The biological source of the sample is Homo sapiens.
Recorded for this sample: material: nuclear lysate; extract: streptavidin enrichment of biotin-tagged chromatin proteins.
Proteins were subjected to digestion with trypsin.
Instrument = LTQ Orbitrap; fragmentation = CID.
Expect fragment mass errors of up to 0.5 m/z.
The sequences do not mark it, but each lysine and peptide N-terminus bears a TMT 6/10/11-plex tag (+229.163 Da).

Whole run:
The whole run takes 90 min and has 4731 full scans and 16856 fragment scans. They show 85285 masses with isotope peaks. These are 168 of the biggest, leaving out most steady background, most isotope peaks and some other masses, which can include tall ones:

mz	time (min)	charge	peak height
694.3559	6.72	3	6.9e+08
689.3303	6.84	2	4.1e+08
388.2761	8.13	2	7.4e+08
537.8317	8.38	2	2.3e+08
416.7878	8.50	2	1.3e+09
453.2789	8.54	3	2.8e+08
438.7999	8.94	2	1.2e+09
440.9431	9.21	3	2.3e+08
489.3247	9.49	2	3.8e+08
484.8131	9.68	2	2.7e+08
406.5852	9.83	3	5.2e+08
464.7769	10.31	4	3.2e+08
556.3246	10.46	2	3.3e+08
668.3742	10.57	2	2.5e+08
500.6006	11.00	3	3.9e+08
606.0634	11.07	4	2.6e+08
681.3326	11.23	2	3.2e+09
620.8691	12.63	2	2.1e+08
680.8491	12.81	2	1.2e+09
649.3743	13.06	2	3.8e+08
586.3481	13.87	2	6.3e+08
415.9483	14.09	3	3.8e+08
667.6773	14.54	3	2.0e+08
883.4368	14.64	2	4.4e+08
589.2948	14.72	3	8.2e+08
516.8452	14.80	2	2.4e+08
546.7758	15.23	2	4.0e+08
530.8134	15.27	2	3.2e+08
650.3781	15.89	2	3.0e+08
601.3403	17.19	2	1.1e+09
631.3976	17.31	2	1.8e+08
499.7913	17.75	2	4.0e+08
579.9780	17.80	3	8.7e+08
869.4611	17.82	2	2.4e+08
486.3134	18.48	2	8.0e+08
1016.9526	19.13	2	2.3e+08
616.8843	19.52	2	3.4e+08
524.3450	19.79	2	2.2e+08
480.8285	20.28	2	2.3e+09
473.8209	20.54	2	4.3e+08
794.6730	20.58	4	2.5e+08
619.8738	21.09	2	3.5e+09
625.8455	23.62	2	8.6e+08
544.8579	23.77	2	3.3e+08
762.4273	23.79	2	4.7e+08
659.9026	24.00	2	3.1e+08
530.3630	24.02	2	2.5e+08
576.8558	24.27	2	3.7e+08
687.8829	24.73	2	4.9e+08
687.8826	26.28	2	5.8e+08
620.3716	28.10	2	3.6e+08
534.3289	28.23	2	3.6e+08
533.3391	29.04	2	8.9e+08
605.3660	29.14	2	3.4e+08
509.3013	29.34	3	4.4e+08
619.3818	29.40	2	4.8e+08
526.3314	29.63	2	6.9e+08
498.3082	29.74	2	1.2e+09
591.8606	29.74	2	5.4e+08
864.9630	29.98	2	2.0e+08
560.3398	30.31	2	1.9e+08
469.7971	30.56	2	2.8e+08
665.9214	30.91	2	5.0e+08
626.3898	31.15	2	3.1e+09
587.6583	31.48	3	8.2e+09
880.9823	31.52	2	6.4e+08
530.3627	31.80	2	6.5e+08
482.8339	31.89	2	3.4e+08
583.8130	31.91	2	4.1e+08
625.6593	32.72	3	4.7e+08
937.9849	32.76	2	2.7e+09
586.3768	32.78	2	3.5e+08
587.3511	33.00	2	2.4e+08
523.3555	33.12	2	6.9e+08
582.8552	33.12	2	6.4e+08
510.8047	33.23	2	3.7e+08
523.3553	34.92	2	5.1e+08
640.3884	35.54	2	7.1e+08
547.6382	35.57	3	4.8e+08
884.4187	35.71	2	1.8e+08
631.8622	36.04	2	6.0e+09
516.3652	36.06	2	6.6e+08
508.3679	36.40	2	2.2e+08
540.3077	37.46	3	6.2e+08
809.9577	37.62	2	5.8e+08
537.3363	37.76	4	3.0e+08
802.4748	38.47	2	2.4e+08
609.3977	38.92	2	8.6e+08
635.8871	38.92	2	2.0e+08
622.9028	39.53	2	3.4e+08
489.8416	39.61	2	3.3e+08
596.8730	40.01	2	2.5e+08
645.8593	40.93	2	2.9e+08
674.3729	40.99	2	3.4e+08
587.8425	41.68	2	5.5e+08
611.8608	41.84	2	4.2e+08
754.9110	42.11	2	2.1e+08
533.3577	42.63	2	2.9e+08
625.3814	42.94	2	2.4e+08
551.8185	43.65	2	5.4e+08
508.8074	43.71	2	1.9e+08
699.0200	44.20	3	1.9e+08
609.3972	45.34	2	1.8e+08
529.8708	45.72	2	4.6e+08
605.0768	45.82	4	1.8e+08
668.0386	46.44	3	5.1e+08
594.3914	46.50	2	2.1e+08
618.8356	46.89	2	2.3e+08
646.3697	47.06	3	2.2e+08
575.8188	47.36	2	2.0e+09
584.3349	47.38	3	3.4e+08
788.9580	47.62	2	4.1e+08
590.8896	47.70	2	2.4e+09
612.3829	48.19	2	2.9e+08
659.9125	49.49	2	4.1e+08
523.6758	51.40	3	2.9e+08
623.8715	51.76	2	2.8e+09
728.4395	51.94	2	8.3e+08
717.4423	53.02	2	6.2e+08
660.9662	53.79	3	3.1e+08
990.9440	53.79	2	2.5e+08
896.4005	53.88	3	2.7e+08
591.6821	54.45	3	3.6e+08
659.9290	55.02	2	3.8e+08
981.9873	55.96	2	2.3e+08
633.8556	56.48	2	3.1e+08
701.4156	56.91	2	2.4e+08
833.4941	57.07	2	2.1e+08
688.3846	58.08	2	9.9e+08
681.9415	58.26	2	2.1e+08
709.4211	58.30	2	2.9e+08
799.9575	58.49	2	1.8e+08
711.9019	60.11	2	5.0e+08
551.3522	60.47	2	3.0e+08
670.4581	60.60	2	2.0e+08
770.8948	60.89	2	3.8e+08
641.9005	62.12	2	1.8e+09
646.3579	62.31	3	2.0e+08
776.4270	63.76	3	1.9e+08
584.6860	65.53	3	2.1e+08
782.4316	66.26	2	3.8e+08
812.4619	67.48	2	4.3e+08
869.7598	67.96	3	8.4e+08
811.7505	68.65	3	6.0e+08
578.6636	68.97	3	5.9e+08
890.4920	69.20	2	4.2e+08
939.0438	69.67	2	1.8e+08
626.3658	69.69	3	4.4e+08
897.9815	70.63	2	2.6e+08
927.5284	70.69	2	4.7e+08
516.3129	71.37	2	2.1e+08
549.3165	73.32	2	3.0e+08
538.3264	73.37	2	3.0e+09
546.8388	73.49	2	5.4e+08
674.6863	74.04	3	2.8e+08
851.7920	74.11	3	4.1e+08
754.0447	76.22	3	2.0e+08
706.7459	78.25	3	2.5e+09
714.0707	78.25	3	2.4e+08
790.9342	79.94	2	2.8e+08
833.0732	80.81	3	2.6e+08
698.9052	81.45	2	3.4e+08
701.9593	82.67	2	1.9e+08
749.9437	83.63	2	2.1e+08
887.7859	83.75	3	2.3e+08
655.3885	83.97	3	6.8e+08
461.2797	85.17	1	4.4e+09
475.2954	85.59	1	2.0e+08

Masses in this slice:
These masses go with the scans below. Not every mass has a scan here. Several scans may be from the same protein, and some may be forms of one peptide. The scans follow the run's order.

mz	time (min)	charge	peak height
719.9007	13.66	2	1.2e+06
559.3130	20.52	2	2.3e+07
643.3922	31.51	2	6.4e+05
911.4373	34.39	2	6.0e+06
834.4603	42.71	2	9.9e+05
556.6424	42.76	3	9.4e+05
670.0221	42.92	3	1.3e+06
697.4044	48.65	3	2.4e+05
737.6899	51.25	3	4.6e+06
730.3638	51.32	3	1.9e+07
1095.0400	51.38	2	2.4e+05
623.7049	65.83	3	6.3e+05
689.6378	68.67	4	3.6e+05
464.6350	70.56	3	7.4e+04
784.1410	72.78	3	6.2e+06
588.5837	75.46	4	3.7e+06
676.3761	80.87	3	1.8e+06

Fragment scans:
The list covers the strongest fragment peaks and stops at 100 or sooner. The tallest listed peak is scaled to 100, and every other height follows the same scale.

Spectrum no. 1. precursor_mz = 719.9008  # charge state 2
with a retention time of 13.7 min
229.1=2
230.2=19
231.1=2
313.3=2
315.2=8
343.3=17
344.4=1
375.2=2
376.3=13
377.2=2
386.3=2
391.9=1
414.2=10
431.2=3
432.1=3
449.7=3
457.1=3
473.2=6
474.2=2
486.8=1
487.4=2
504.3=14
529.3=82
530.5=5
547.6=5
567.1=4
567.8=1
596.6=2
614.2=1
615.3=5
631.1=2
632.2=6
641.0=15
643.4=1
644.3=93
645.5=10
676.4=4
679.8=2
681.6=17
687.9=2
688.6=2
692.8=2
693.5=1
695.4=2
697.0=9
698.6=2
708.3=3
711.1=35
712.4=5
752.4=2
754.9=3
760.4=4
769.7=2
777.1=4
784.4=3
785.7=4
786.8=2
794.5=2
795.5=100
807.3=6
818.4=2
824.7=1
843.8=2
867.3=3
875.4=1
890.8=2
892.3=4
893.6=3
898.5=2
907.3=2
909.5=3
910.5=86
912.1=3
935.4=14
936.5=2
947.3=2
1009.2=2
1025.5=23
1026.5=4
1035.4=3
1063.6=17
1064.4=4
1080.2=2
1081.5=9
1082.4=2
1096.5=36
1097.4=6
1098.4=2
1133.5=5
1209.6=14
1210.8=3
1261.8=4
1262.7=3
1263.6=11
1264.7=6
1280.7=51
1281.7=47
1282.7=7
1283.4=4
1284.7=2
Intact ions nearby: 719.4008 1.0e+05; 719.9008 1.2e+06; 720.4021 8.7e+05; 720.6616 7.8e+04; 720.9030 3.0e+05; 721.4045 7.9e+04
Suggested sequence: LADDYQQK
Posterior probability: 99%
Other candidates: none found
From: MAP7 domain-containing protein 3 (MAP7D3, Q8IWC1)
Ion assignments:
y1	376.3
y2	504.3
y4	795.5
y5	910.5
y6	1025.5
y7	1096.5
b1	343.3
b2	414.2
b3	529.3
b4	644.3
b5	807.3
b6	935.4
b7	1063.6
y2-NH3	487.4
y3-NH3	615.3
a1	315.2
prec-H2O²⁺	711.1
y1 M+1	377.2
b4 M+1	645.5
b6 M+1	936.5
y6 M+1	1026.5
b7 M+1	1064.4
y7 M+1	1097.4

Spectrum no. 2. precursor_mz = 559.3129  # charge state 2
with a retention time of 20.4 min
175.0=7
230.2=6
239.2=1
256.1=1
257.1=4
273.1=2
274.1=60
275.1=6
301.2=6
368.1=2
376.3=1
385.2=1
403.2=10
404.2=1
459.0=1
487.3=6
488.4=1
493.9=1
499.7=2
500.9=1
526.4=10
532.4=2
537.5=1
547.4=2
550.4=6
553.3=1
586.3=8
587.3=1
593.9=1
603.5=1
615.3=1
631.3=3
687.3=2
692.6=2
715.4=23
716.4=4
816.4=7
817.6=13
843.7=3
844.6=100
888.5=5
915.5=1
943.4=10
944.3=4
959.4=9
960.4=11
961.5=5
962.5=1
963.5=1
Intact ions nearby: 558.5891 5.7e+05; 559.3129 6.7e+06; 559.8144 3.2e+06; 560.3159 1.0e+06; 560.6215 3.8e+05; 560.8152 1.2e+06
Suggested sequence: AWVEEVR
Posterior probability: 99%
Other candidates: none found
From: Nucleolar protein 10 (NOL10, Q9BSC4)
Ion assignments:
y1	175.0
y2	274.1
y3	403.2
y5	631.3
y6	817.6
b1	301.2
b2	487.3
b3	586.3
b4	715.4
b5	844.6
b6	943.4
y2-NH3	257.1
a1	273.1
a4	687.3
a5	816.4
prec-H2O²⁺	550.4
y3 M+1	404.2
b2 M+1	488.4
b3 M+1	587.3
b4 M+1	716.4
b6 M+1	944.3

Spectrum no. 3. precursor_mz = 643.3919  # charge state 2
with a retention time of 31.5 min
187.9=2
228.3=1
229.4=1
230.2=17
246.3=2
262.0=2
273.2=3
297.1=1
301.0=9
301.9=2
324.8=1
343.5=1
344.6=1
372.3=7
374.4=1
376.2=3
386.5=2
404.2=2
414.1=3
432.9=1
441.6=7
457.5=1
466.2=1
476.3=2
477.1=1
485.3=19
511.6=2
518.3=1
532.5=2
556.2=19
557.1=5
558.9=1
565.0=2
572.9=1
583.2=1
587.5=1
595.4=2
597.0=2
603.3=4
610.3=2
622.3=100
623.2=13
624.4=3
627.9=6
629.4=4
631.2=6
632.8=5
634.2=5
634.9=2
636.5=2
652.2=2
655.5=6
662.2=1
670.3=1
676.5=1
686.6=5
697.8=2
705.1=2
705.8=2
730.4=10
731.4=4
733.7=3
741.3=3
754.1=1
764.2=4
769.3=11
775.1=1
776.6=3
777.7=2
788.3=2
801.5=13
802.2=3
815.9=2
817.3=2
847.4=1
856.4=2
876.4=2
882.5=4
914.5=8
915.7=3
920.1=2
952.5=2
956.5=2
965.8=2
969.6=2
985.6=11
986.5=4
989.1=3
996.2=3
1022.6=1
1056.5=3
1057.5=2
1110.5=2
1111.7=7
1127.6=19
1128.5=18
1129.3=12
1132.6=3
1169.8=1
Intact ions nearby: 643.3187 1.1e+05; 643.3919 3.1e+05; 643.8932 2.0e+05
Suggested sequence: AALAVNISAAR
Posterior probability: 99%
Other candidates: none found
From: T-complex protein 1 subunit zeta (CCT6A, P40227)
Ion assignments:
y4	404.2
y6	631.2
y7	730.4
y8	801.5
y9	914.5
y10	985.6
b1	301.0
b2	372.3
b3	485.3
b4	556.2
b5	655.5
b6	769.3
b7	882.5
b8	969.6
b10	1111.7
a1	273.2
b4 M+1	557.1
y7 M+1	731.4
y10 M+1	986.5

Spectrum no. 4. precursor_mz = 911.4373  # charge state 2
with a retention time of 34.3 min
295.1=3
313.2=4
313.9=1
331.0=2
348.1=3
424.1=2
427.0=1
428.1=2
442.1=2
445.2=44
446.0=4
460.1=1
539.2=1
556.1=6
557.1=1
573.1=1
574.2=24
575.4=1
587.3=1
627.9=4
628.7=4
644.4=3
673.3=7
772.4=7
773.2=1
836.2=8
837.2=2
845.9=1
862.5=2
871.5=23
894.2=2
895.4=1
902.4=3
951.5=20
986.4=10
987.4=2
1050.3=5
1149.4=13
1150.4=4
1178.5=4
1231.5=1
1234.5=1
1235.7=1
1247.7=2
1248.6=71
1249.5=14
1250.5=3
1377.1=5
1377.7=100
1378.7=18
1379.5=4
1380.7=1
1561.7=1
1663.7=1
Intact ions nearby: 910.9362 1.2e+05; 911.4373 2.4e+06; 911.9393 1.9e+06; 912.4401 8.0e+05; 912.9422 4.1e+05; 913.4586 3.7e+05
Suggested sequence: DDIAQVDYVEPSQN
Posterior probability: 99%
Other candidates: none found
From: Transcription elongation factor SPT5 (SUPT5H, O00267)
Ion assignments:
y3	348.1
y4	445.2
y5	574.2
y6	673.3
y7	836.2
y8	951.5
y9	1050.3
y10	1178.5
b4	644.4
b5	772.4
b6	871.5
b7	986.4
b8	1149.4
b9	1248.6
b10	1377.7
b12	1561.7
y4-NH3	428.1
b2-H2O	442.1
prec-H2O²⁺	902.4
y4 M+1	446.0
y5 M+1	575.4
b5 M+1	773.2
y7 M+1	837.2
b7 M+1	987.4
b8 M+1	1150.4
b10 M+1	1378.7

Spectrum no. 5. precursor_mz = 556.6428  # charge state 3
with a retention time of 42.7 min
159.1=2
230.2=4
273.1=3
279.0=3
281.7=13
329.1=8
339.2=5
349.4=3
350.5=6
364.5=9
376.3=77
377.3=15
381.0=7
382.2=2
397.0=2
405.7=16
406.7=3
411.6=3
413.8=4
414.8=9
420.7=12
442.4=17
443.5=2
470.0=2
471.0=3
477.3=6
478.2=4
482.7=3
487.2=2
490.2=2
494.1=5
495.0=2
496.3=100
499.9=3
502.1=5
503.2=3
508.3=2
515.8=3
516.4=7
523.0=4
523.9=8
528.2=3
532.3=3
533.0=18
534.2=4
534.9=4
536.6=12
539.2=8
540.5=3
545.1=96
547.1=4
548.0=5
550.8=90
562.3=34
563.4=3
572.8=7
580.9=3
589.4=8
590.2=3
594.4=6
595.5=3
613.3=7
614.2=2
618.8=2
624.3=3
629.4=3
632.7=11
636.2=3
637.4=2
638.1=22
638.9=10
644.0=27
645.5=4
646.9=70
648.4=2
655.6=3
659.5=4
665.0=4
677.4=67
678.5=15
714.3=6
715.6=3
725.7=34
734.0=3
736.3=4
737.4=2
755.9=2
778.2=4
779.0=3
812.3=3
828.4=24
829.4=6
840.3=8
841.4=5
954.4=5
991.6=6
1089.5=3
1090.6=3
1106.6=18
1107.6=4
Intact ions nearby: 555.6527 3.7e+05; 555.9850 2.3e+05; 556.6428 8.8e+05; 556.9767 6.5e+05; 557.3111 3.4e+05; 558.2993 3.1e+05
Suggested sequence: VIGNTNYDWK
Posterior probability: 99%
Other candidates: none found
From: Probable E3 ubiquitin-protein ligase HERC4 (HERC4, Q5GLZ8)
Ion assignments:
y1	376.3
y2	562.3
y2²⁺	281.7
y3	677.4
y4	840.3
y4²⁺	420.7
y5	954.4
y6²⁺	528.2
b1	329.1
b2	442.4
b4	613.3
b5	714.3
b6	828.4
b6²⁺	414.8
b7	991.6
b7²⁺	496.3
b8	1106.6
b9²⁺	646.9
b6-H2O²⁺	405.7
b8-H2O²⁺	545.1
b9-H2O²⁺	638.1
prec-H2O³⁺	550.8
imm. W	159.1
y1 M+1	377.3
b2 M+1	443.5
y2 M+1	563.4
b4 M+1	614.2
y3 M+1	678.5
b6 M+1	829.4
y4 M+1	841.4
b8 M+1	1107.6

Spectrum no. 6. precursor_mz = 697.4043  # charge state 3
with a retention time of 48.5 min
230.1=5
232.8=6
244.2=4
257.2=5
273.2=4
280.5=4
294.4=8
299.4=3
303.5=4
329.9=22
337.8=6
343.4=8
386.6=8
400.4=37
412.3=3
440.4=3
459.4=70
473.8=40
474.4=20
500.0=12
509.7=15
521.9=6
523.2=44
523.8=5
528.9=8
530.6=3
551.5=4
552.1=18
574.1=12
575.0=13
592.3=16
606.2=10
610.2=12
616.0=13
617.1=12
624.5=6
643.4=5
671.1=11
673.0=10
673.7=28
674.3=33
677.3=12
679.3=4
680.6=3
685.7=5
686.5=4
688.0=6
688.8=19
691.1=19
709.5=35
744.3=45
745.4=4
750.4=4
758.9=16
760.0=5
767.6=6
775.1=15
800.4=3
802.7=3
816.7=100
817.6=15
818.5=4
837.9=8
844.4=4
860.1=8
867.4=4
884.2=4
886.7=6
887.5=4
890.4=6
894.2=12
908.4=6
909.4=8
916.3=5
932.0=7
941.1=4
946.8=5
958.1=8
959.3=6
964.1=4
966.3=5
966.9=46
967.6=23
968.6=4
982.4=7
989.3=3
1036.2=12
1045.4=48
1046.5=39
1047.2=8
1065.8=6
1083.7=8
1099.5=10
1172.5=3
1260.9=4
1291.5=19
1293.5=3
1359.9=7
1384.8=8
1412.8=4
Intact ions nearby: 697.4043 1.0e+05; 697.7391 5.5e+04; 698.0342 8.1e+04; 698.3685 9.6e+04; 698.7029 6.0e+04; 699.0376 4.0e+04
Suggested sequence: KVIFVGEDAVDAGGVR
Posterior probability: 99%
Other candidates: none found
From: Probable E3 ubiquitin-protein ligase HERC4 (HERC4, Q5GLZ8)
Ion assignments:
y5	459.4
y6	574.1
y8	744.3
y11	1045.4
y11²⁺	523.2
y13	1291.5
b1²⁺	294.4
b3²⁺	400.4
b4	946.8
b4²⁺	473.8
b6²⁺	552.1
b8²⁺	674.3
b9²⁺	709.5
b10²⁺	758.9
b11²⁺	816.7
b14²⁺	909.4
y8 M+1	745.4
y11 M+1	1046.5

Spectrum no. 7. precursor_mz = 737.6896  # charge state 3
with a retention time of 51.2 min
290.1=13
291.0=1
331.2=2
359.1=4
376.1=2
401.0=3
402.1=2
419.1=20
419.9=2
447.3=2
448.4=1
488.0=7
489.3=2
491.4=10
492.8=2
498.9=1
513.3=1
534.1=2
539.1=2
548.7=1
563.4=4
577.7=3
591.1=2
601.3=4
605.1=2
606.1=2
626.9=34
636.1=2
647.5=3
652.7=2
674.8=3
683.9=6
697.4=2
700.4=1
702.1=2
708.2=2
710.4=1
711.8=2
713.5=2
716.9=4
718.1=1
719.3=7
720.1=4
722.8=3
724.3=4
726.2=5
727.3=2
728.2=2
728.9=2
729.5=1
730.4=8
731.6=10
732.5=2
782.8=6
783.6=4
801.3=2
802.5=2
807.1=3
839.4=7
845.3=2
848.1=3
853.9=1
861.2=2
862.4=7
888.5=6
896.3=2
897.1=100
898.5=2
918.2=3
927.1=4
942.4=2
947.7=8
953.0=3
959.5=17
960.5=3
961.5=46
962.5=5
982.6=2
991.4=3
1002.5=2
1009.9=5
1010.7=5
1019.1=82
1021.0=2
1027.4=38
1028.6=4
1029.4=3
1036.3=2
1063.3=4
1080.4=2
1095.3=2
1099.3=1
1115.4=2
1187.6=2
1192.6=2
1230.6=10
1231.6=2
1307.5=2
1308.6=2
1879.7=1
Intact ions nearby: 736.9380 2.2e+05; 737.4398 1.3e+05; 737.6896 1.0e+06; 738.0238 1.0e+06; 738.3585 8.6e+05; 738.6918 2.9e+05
Suggested sequence: EEIEASNIDNVVLDEDR and a sodium ion in place of a proton (+21.982 Da), position not fixed by the fragments
Posterior probability: 90%
Other candidates: none found
From: Transcription elongation factor SPT5 (SUPT5H, O00267)
Ion assignments:
y2	290.1
y3	419.1
y7	845.3
y8	959.5
y15²⁺	862.4
y16²⁺	927.1
b1	359.1
b3	601.3
b4	730.4
b6	888.5
b9²⁺	626.9
b10²⁺	683.9
b13²⁺	839.4
b14²⁺	897.1
b15²⁺	961.5
b16²⁺	1019.1
b10-H2O²⁺	674.8
b11-H2O²⁺	724.3
prec-H2O³⁺	731.6
y3 M+1	419.9
y8 M+1	960.5

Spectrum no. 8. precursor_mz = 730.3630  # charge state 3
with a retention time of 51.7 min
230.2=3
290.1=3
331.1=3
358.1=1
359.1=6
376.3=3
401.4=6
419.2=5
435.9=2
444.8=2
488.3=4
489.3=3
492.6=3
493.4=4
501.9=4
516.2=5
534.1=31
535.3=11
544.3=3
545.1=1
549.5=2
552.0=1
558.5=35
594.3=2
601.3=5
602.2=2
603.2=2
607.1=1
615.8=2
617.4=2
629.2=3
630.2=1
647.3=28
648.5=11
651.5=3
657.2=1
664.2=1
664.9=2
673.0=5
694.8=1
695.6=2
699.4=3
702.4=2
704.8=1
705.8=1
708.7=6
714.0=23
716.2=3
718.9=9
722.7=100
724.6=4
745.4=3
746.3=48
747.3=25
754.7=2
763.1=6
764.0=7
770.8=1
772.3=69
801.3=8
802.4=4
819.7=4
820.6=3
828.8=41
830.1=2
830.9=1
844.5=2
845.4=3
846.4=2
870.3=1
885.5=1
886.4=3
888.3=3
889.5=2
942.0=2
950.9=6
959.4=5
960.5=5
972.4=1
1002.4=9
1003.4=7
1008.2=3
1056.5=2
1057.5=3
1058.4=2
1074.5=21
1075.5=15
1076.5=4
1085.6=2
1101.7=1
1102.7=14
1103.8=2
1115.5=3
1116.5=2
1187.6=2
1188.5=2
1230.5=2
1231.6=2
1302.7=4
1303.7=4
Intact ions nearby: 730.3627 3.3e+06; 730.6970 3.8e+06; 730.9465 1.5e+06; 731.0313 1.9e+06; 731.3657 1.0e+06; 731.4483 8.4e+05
Relative to scan 7, this peptide measures about 21.98 Da lighter. Recurring here: that scan's b1, b3, b6, y2, y3, y7 and y8. Shifted by that mass, divided by the ion's charge: that scan's b13²⁺ to 828.8.
Suggested sequence: EEIEASNIDNVVLDEDR
Posterior probability: 99%
Other candidates: none found
From: Transcription elongation factor SPT5 (SUPT5H, O00267)
Ion assignments:
y2	290.1
y3	419.2
y4	534.1
y5	647.3
y6	746.3
y7	845.4
y8	959.4
y9	1074.5
y10	1187.6
b1	359.1
b2	488.3
b3	601.3
b5	801.3
b6	888.3
b7	1002.4
b8	1115.5
b8²⁺	558.5
b9	1230.5
b11²⁺	722.7
b12²⁺	772.3
b13²⁺	828.8
y4-H2O	516.2
y5-H2O	629.2
y9-NH3	1057.5
a1	331.1
b3 M+1	602.2
y5-H2O M+1	630.2
y6 M+1	747.3
b5 M+1	802.4
y7 M+1	846.4
b6 M+1	889.5
b7 M+1	1003.4
y9-NH3 M+1	1058.4
y9 M+1	1075.5
b8 M+1	1116.5

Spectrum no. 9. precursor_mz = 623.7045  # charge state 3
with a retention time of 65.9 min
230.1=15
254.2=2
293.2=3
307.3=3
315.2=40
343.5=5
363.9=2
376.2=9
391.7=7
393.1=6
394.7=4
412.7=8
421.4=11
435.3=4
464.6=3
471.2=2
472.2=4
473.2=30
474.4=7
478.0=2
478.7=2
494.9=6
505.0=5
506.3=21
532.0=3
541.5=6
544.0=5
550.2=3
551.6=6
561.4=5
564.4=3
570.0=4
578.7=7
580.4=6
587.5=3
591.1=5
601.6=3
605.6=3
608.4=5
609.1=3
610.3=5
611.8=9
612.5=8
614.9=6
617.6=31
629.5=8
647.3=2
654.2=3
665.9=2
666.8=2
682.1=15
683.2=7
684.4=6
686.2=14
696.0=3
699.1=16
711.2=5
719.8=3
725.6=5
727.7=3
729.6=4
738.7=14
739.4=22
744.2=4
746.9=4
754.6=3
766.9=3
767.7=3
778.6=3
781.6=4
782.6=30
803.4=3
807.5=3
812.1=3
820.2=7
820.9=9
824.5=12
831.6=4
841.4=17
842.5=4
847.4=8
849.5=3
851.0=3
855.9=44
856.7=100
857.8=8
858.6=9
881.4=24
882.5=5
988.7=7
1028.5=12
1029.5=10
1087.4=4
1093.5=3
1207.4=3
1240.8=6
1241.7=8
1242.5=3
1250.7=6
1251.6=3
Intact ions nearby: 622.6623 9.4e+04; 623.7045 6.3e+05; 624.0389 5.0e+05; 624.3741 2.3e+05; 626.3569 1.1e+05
Suggested sequence: YLIYVFPDRPK
Posterior probability: 99%
Other candidates: none found
From: Signal transducer and activator of transcription 5A (STAT5A, P42229) (or a close relative)
Ion assignments:
y1	376.2
y2	473.2
y3	629.5
y3²⁺	315.2
y5	841.4
y5²⁺	421.4
y8	1250.7
y9²⁺	682.1
y10²⁺	739.4
b1	393.1
b2	506.3
b5	881.4
b6	1028.5
b9²⁺	699.1
b8-H2O²⁺	611.8
prec-H2O³⁺	617.6
y2 M+1	474.4
y5 M+1	842.5
b5 M+1	882.5
y8 M+1	1251.6

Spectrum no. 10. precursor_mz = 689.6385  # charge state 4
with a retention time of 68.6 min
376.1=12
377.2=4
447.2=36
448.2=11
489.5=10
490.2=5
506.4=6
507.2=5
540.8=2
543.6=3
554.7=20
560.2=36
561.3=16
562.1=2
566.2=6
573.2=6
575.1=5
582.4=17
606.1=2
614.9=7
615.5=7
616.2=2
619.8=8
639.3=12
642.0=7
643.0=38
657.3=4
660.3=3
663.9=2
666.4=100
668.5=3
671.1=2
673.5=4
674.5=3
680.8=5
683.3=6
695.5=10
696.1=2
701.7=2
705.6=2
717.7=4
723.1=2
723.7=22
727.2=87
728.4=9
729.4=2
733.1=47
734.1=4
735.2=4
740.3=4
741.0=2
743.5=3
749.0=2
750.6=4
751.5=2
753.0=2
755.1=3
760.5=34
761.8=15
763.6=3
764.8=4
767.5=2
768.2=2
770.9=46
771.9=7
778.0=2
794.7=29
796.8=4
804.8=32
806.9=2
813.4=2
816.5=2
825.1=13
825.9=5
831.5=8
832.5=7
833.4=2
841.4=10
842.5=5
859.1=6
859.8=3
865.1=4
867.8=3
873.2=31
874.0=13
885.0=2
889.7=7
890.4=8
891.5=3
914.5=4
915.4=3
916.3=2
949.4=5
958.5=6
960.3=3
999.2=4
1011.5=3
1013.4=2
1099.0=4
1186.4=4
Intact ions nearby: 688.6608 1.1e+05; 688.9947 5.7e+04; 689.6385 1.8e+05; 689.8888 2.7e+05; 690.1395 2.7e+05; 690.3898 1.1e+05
Suggested sequence: DGNVLLHEMQIQHPT[-18.0106]ASLIAK
Posterior probability: 85%
Other candidates: none found
From: T-complex protein 1 subunit zeta (CCT6A, P40227)
Ion assignments:
y1	376.1
y2	447.2
y3	560.2
y5	760.5
y6	831.5
y7	914.5
y8	1011.5
y11²⁺	695.5
y13²⁺	825.1
b6	841.4
b8²⁺	554.7
b9²⁺	619.8
b11²⁺	740.3
b12²⁺	804.8
b13²⁺	873.2
b13³⁺	582.4
b18³⁺	733.1
y10²⁺ or y15³⁺	639.3
y1 M+1	377.2
y2 M+1	448.2
y3 M+1	561.3
b6 M+1	842.5

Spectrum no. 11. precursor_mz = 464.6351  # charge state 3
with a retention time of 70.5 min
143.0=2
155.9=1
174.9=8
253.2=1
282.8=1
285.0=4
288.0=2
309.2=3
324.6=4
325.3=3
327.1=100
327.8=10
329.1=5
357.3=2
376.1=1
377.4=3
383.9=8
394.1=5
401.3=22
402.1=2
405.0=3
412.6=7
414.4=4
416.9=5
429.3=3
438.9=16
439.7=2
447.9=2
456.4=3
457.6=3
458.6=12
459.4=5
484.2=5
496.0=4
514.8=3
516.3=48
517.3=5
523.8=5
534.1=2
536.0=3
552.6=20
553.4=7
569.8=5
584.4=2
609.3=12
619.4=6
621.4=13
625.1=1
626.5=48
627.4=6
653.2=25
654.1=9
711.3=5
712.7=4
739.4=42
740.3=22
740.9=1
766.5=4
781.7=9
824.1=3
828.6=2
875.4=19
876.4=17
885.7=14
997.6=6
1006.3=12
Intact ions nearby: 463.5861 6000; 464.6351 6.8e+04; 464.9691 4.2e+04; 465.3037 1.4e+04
Suggested sequence: LLLGIHDIIR
Posterior probability: 99%
Other candidates: none found
From: Phosphatidylinositol 5-phosphate 4-kinase type-2 gamma (PIP4K2C, Q8TBX8)
Ion assignments:
y1	174.9
y3	401.3
y4	516.3
y5	653.2
y5²⁺	327.1
y6	766.5
y6²⁺	383.9
b2	456.4
b4	626.5
b5	739.4
b6²⁺	438.9
b8²⁺	552.6
b9²⁺	609.3
prec-H2O³⁺	458.6
y3 M+1	402.1
y4 M+1	517.3
b4 M+1	627.4
y5 M+1	654.1
b5 M+1	740.3

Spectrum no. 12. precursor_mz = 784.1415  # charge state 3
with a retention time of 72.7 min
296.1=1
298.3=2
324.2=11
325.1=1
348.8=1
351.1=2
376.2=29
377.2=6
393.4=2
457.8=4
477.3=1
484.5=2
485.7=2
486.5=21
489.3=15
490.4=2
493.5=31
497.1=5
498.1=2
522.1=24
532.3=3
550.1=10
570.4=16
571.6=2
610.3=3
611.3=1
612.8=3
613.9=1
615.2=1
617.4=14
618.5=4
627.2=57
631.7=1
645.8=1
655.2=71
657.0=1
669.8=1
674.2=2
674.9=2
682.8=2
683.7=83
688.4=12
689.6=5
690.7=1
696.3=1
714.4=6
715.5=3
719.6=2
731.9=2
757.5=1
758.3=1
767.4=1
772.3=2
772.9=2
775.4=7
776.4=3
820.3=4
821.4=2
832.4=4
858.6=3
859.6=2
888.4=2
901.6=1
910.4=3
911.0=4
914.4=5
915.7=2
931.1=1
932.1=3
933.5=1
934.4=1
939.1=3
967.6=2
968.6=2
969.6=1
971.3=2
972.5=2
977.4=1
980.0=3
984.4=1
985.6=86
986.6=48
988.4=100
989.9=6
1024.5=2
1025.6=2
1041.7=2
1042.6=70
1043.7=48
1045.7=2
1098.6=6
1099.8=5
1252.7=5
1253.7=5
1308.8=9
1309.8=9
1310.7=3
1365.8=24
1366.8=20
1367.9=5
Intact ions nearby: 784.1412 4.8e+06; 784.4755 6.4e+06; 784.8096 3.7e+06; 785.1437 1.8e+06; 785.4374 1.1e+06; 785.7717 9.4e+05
Suggested sequence: VQGTVAEGAPIIPISAQLK
Posterior probability: 99%
Other candidates: none found
From: Eukaryotic translation initiation factor 2 subunit 3B (EIF2S3B, Q2VIR3) (or a close relative)
Ion assignments:
y1	376.2
y2	489.3
y3	617.4
y4	688.4
y5	775.4
y7	985.6
y7²⁺	493.5
y8	1098.6
y8²⁺	550.1
y10	1308.8
y10²⁺	655.2
b5	714.4
b7	914.4
b8²⁺	486.5
b9	1042.6
b9²⁺	522.1
b10²⁺	570.4
b11	1252.7
b11²⁺	627.2
b12	1365.8
b12²⁺	683.7
b18²⁺	988.4
y7-H2O	967.6
b16-H2O²⁺	858.6
y1 M+1	377.2
y2 M+1	490.4
y3 M+1	618.5
b5 M+1	715.5
y5 M+1	776.4
y7 M+1	986.6
b9 M+1	1043.7
b11 M+1	1253.7
y10 M+1	1309.8
b12 M+1	1366.8

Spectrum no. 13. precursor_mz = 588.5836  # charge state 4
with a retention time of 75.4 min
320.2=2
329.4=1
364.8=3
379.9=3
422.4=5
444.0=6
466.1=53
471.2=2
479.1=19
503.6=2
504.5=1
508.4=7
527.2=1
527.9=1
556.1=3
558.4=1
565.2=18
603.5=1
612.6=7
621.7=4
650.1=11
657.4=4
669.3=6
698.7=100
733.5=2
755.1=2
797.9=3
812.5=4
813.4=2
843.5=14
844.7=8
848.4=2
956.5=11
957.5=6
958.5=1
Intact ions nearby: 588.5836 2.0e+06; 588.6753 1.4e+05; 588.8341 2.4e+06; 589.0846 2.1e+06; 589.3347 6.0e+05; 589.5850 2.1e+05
Suggested sequence: QISVADLPGLIEGAHMNK
Posterior probability: 99%
Other candidates: none found
From: GTP-binding protein 10 (GTPBP10, A4D1E9)
Ion assignments:
y4²⁺	379.9
y6²⁺	444.0
y7²⁺	508.4
y8²⁺	565.2
y10²⁺	650.1
y11²⁺	698.7
y11³⁺	466.1
b4	657.4
b6	843.5
b7	956.5
b7²⁺	479.1
b12²⁺	733.5
b7 M+1	957.5

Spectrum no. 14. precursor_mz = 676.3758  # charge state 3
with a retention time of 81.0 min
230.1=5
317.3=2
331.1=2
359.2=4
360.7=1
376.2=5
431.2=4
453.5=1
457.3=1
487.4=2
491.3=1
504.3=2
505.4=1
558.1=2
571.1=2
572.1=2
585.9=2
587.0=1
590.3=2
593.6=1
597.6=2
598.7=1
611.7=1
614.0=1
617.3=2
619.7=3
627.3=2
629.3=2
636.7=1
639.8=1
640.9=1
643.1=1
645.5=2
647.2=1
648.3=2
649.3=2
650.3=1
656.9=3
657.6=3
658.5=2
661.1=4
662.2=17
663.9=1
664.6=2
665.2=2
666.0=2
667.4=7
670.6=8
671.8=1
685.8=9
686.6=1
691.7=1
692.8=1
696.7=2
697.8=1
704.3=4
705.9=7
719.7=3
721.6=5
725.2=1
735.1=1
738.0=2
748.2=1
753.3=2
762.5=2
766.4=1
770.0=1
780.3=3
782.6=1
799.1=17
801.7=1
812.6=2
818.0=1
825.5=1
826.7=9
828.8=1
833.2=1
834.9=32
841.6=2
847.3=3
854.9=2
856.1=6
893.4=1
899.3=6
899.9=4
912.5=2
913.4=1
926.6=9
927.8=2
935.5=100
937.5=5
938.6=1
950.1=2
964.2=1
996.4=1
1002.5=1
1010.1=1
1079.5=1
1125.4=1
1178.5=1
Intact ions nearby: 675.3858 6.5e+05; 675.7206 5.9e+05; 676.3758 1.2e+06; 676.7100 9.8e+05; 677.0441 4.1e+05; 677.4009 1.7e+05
Suggested sequence: SNPELAAIFESIQK and a sodium ion in place of a proton (+21.982 Da), position not fixed by the fragments
Posterior probability: 80%
Other candidates: SNPELAALFESIQK and a sodium ion in place of a proton (+21.982 Da), position not fixed by the fragments, 10%
I/L variants: identical fragment masses.
From: Cullin-associated NEDD8-dissociated protein 1 (CAND1, Q86VP6) (or a close relative)
Ion assignments, assuming the first:
y1	376.2
y2	504.3
y3	617.3
y4	704.3
y10²⁺	685.8
y12²⁺	799.1
y13²⁺	856.1
b2	431.2
b10²⁺	662.2
b11²⁺	705.9
b13²⁺	826.7
y1-NH3	359.2
y2-NH3	487.4
prec-H2O³⁺	670.6

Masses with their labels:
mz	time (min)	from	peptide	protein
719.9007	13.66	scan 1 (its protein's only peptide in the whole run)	LADDYQQK	MAP7D3 (rests on one peptide)
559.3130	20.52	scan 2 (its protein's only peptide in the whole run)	AWVEEVR	NOL10 (rests on one peptide)
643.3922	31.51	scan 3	AALAVNISAAR	CCT6A
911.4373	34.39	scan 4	DDIAQVDYVEPSQN	SUPT5H
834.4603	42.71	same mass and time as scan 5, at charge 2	VIGNTNYDWK	HERC4
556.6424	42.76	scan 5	VIGNTNYDWK	HERC4
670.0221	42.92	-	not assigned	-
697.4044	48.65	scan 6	KVIFVGEDAVDAGGVR	HERC4
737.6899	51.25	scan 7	EEIEASNIDNVVLDEDR with a sodium ion in place of a proton (+21.982 Da) (unlocalised)	SUPT5H
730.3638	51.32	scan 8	EEIEASNIDNVVLDEDR	SUPT5H
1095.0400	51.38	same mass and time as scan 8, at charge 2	EEIEASNIDNVVLDEDR	SUPT5H
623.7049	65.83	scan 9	YLIYVFPDRPK	STAT5A (or a close relative)
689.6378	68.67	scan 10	DGNVLLHEMQIQHPT[-18.0106]ASLIAK	CCT6A
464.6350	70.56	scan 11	LLLGIHDIIR	PIP4K2C
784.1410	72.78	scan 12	VQGTVAEGAPIIPISAQLK	EIF2S3B (or a close relative)
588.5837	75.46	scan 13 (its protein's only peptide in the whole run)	QISVADLPGLIEGAHMNK	GTPBP10 (rests on one peptide)
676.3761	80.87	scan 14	SNPELAAIFESIQK plus a sodium ion in place of a proton (+21.982 Da), site not determined (I or L uncertain)	CAND1 (or a close relative)

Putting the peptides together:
- Scans 3 and 10: 2 peptides of T-complex protein 1 subunit zeta (CCT6A, P40227). These scans cover residues 18-28 and 59-79 of its 531 residues.
- Scans 4, 7 and 8: 2 peptides of Transcription elongation factor SPT5 (SUPT5H, O00267). These scans cover residues 103-119 and 288-301 of its 1087 residues.
- Scans 5 and 6: 2 peptides of Probable E3 ubiquitin-protein ligase HERC4 (HERC4, Q5GLZ8). These scans cover residues 739-754 and 941-950 of its 1057 residues.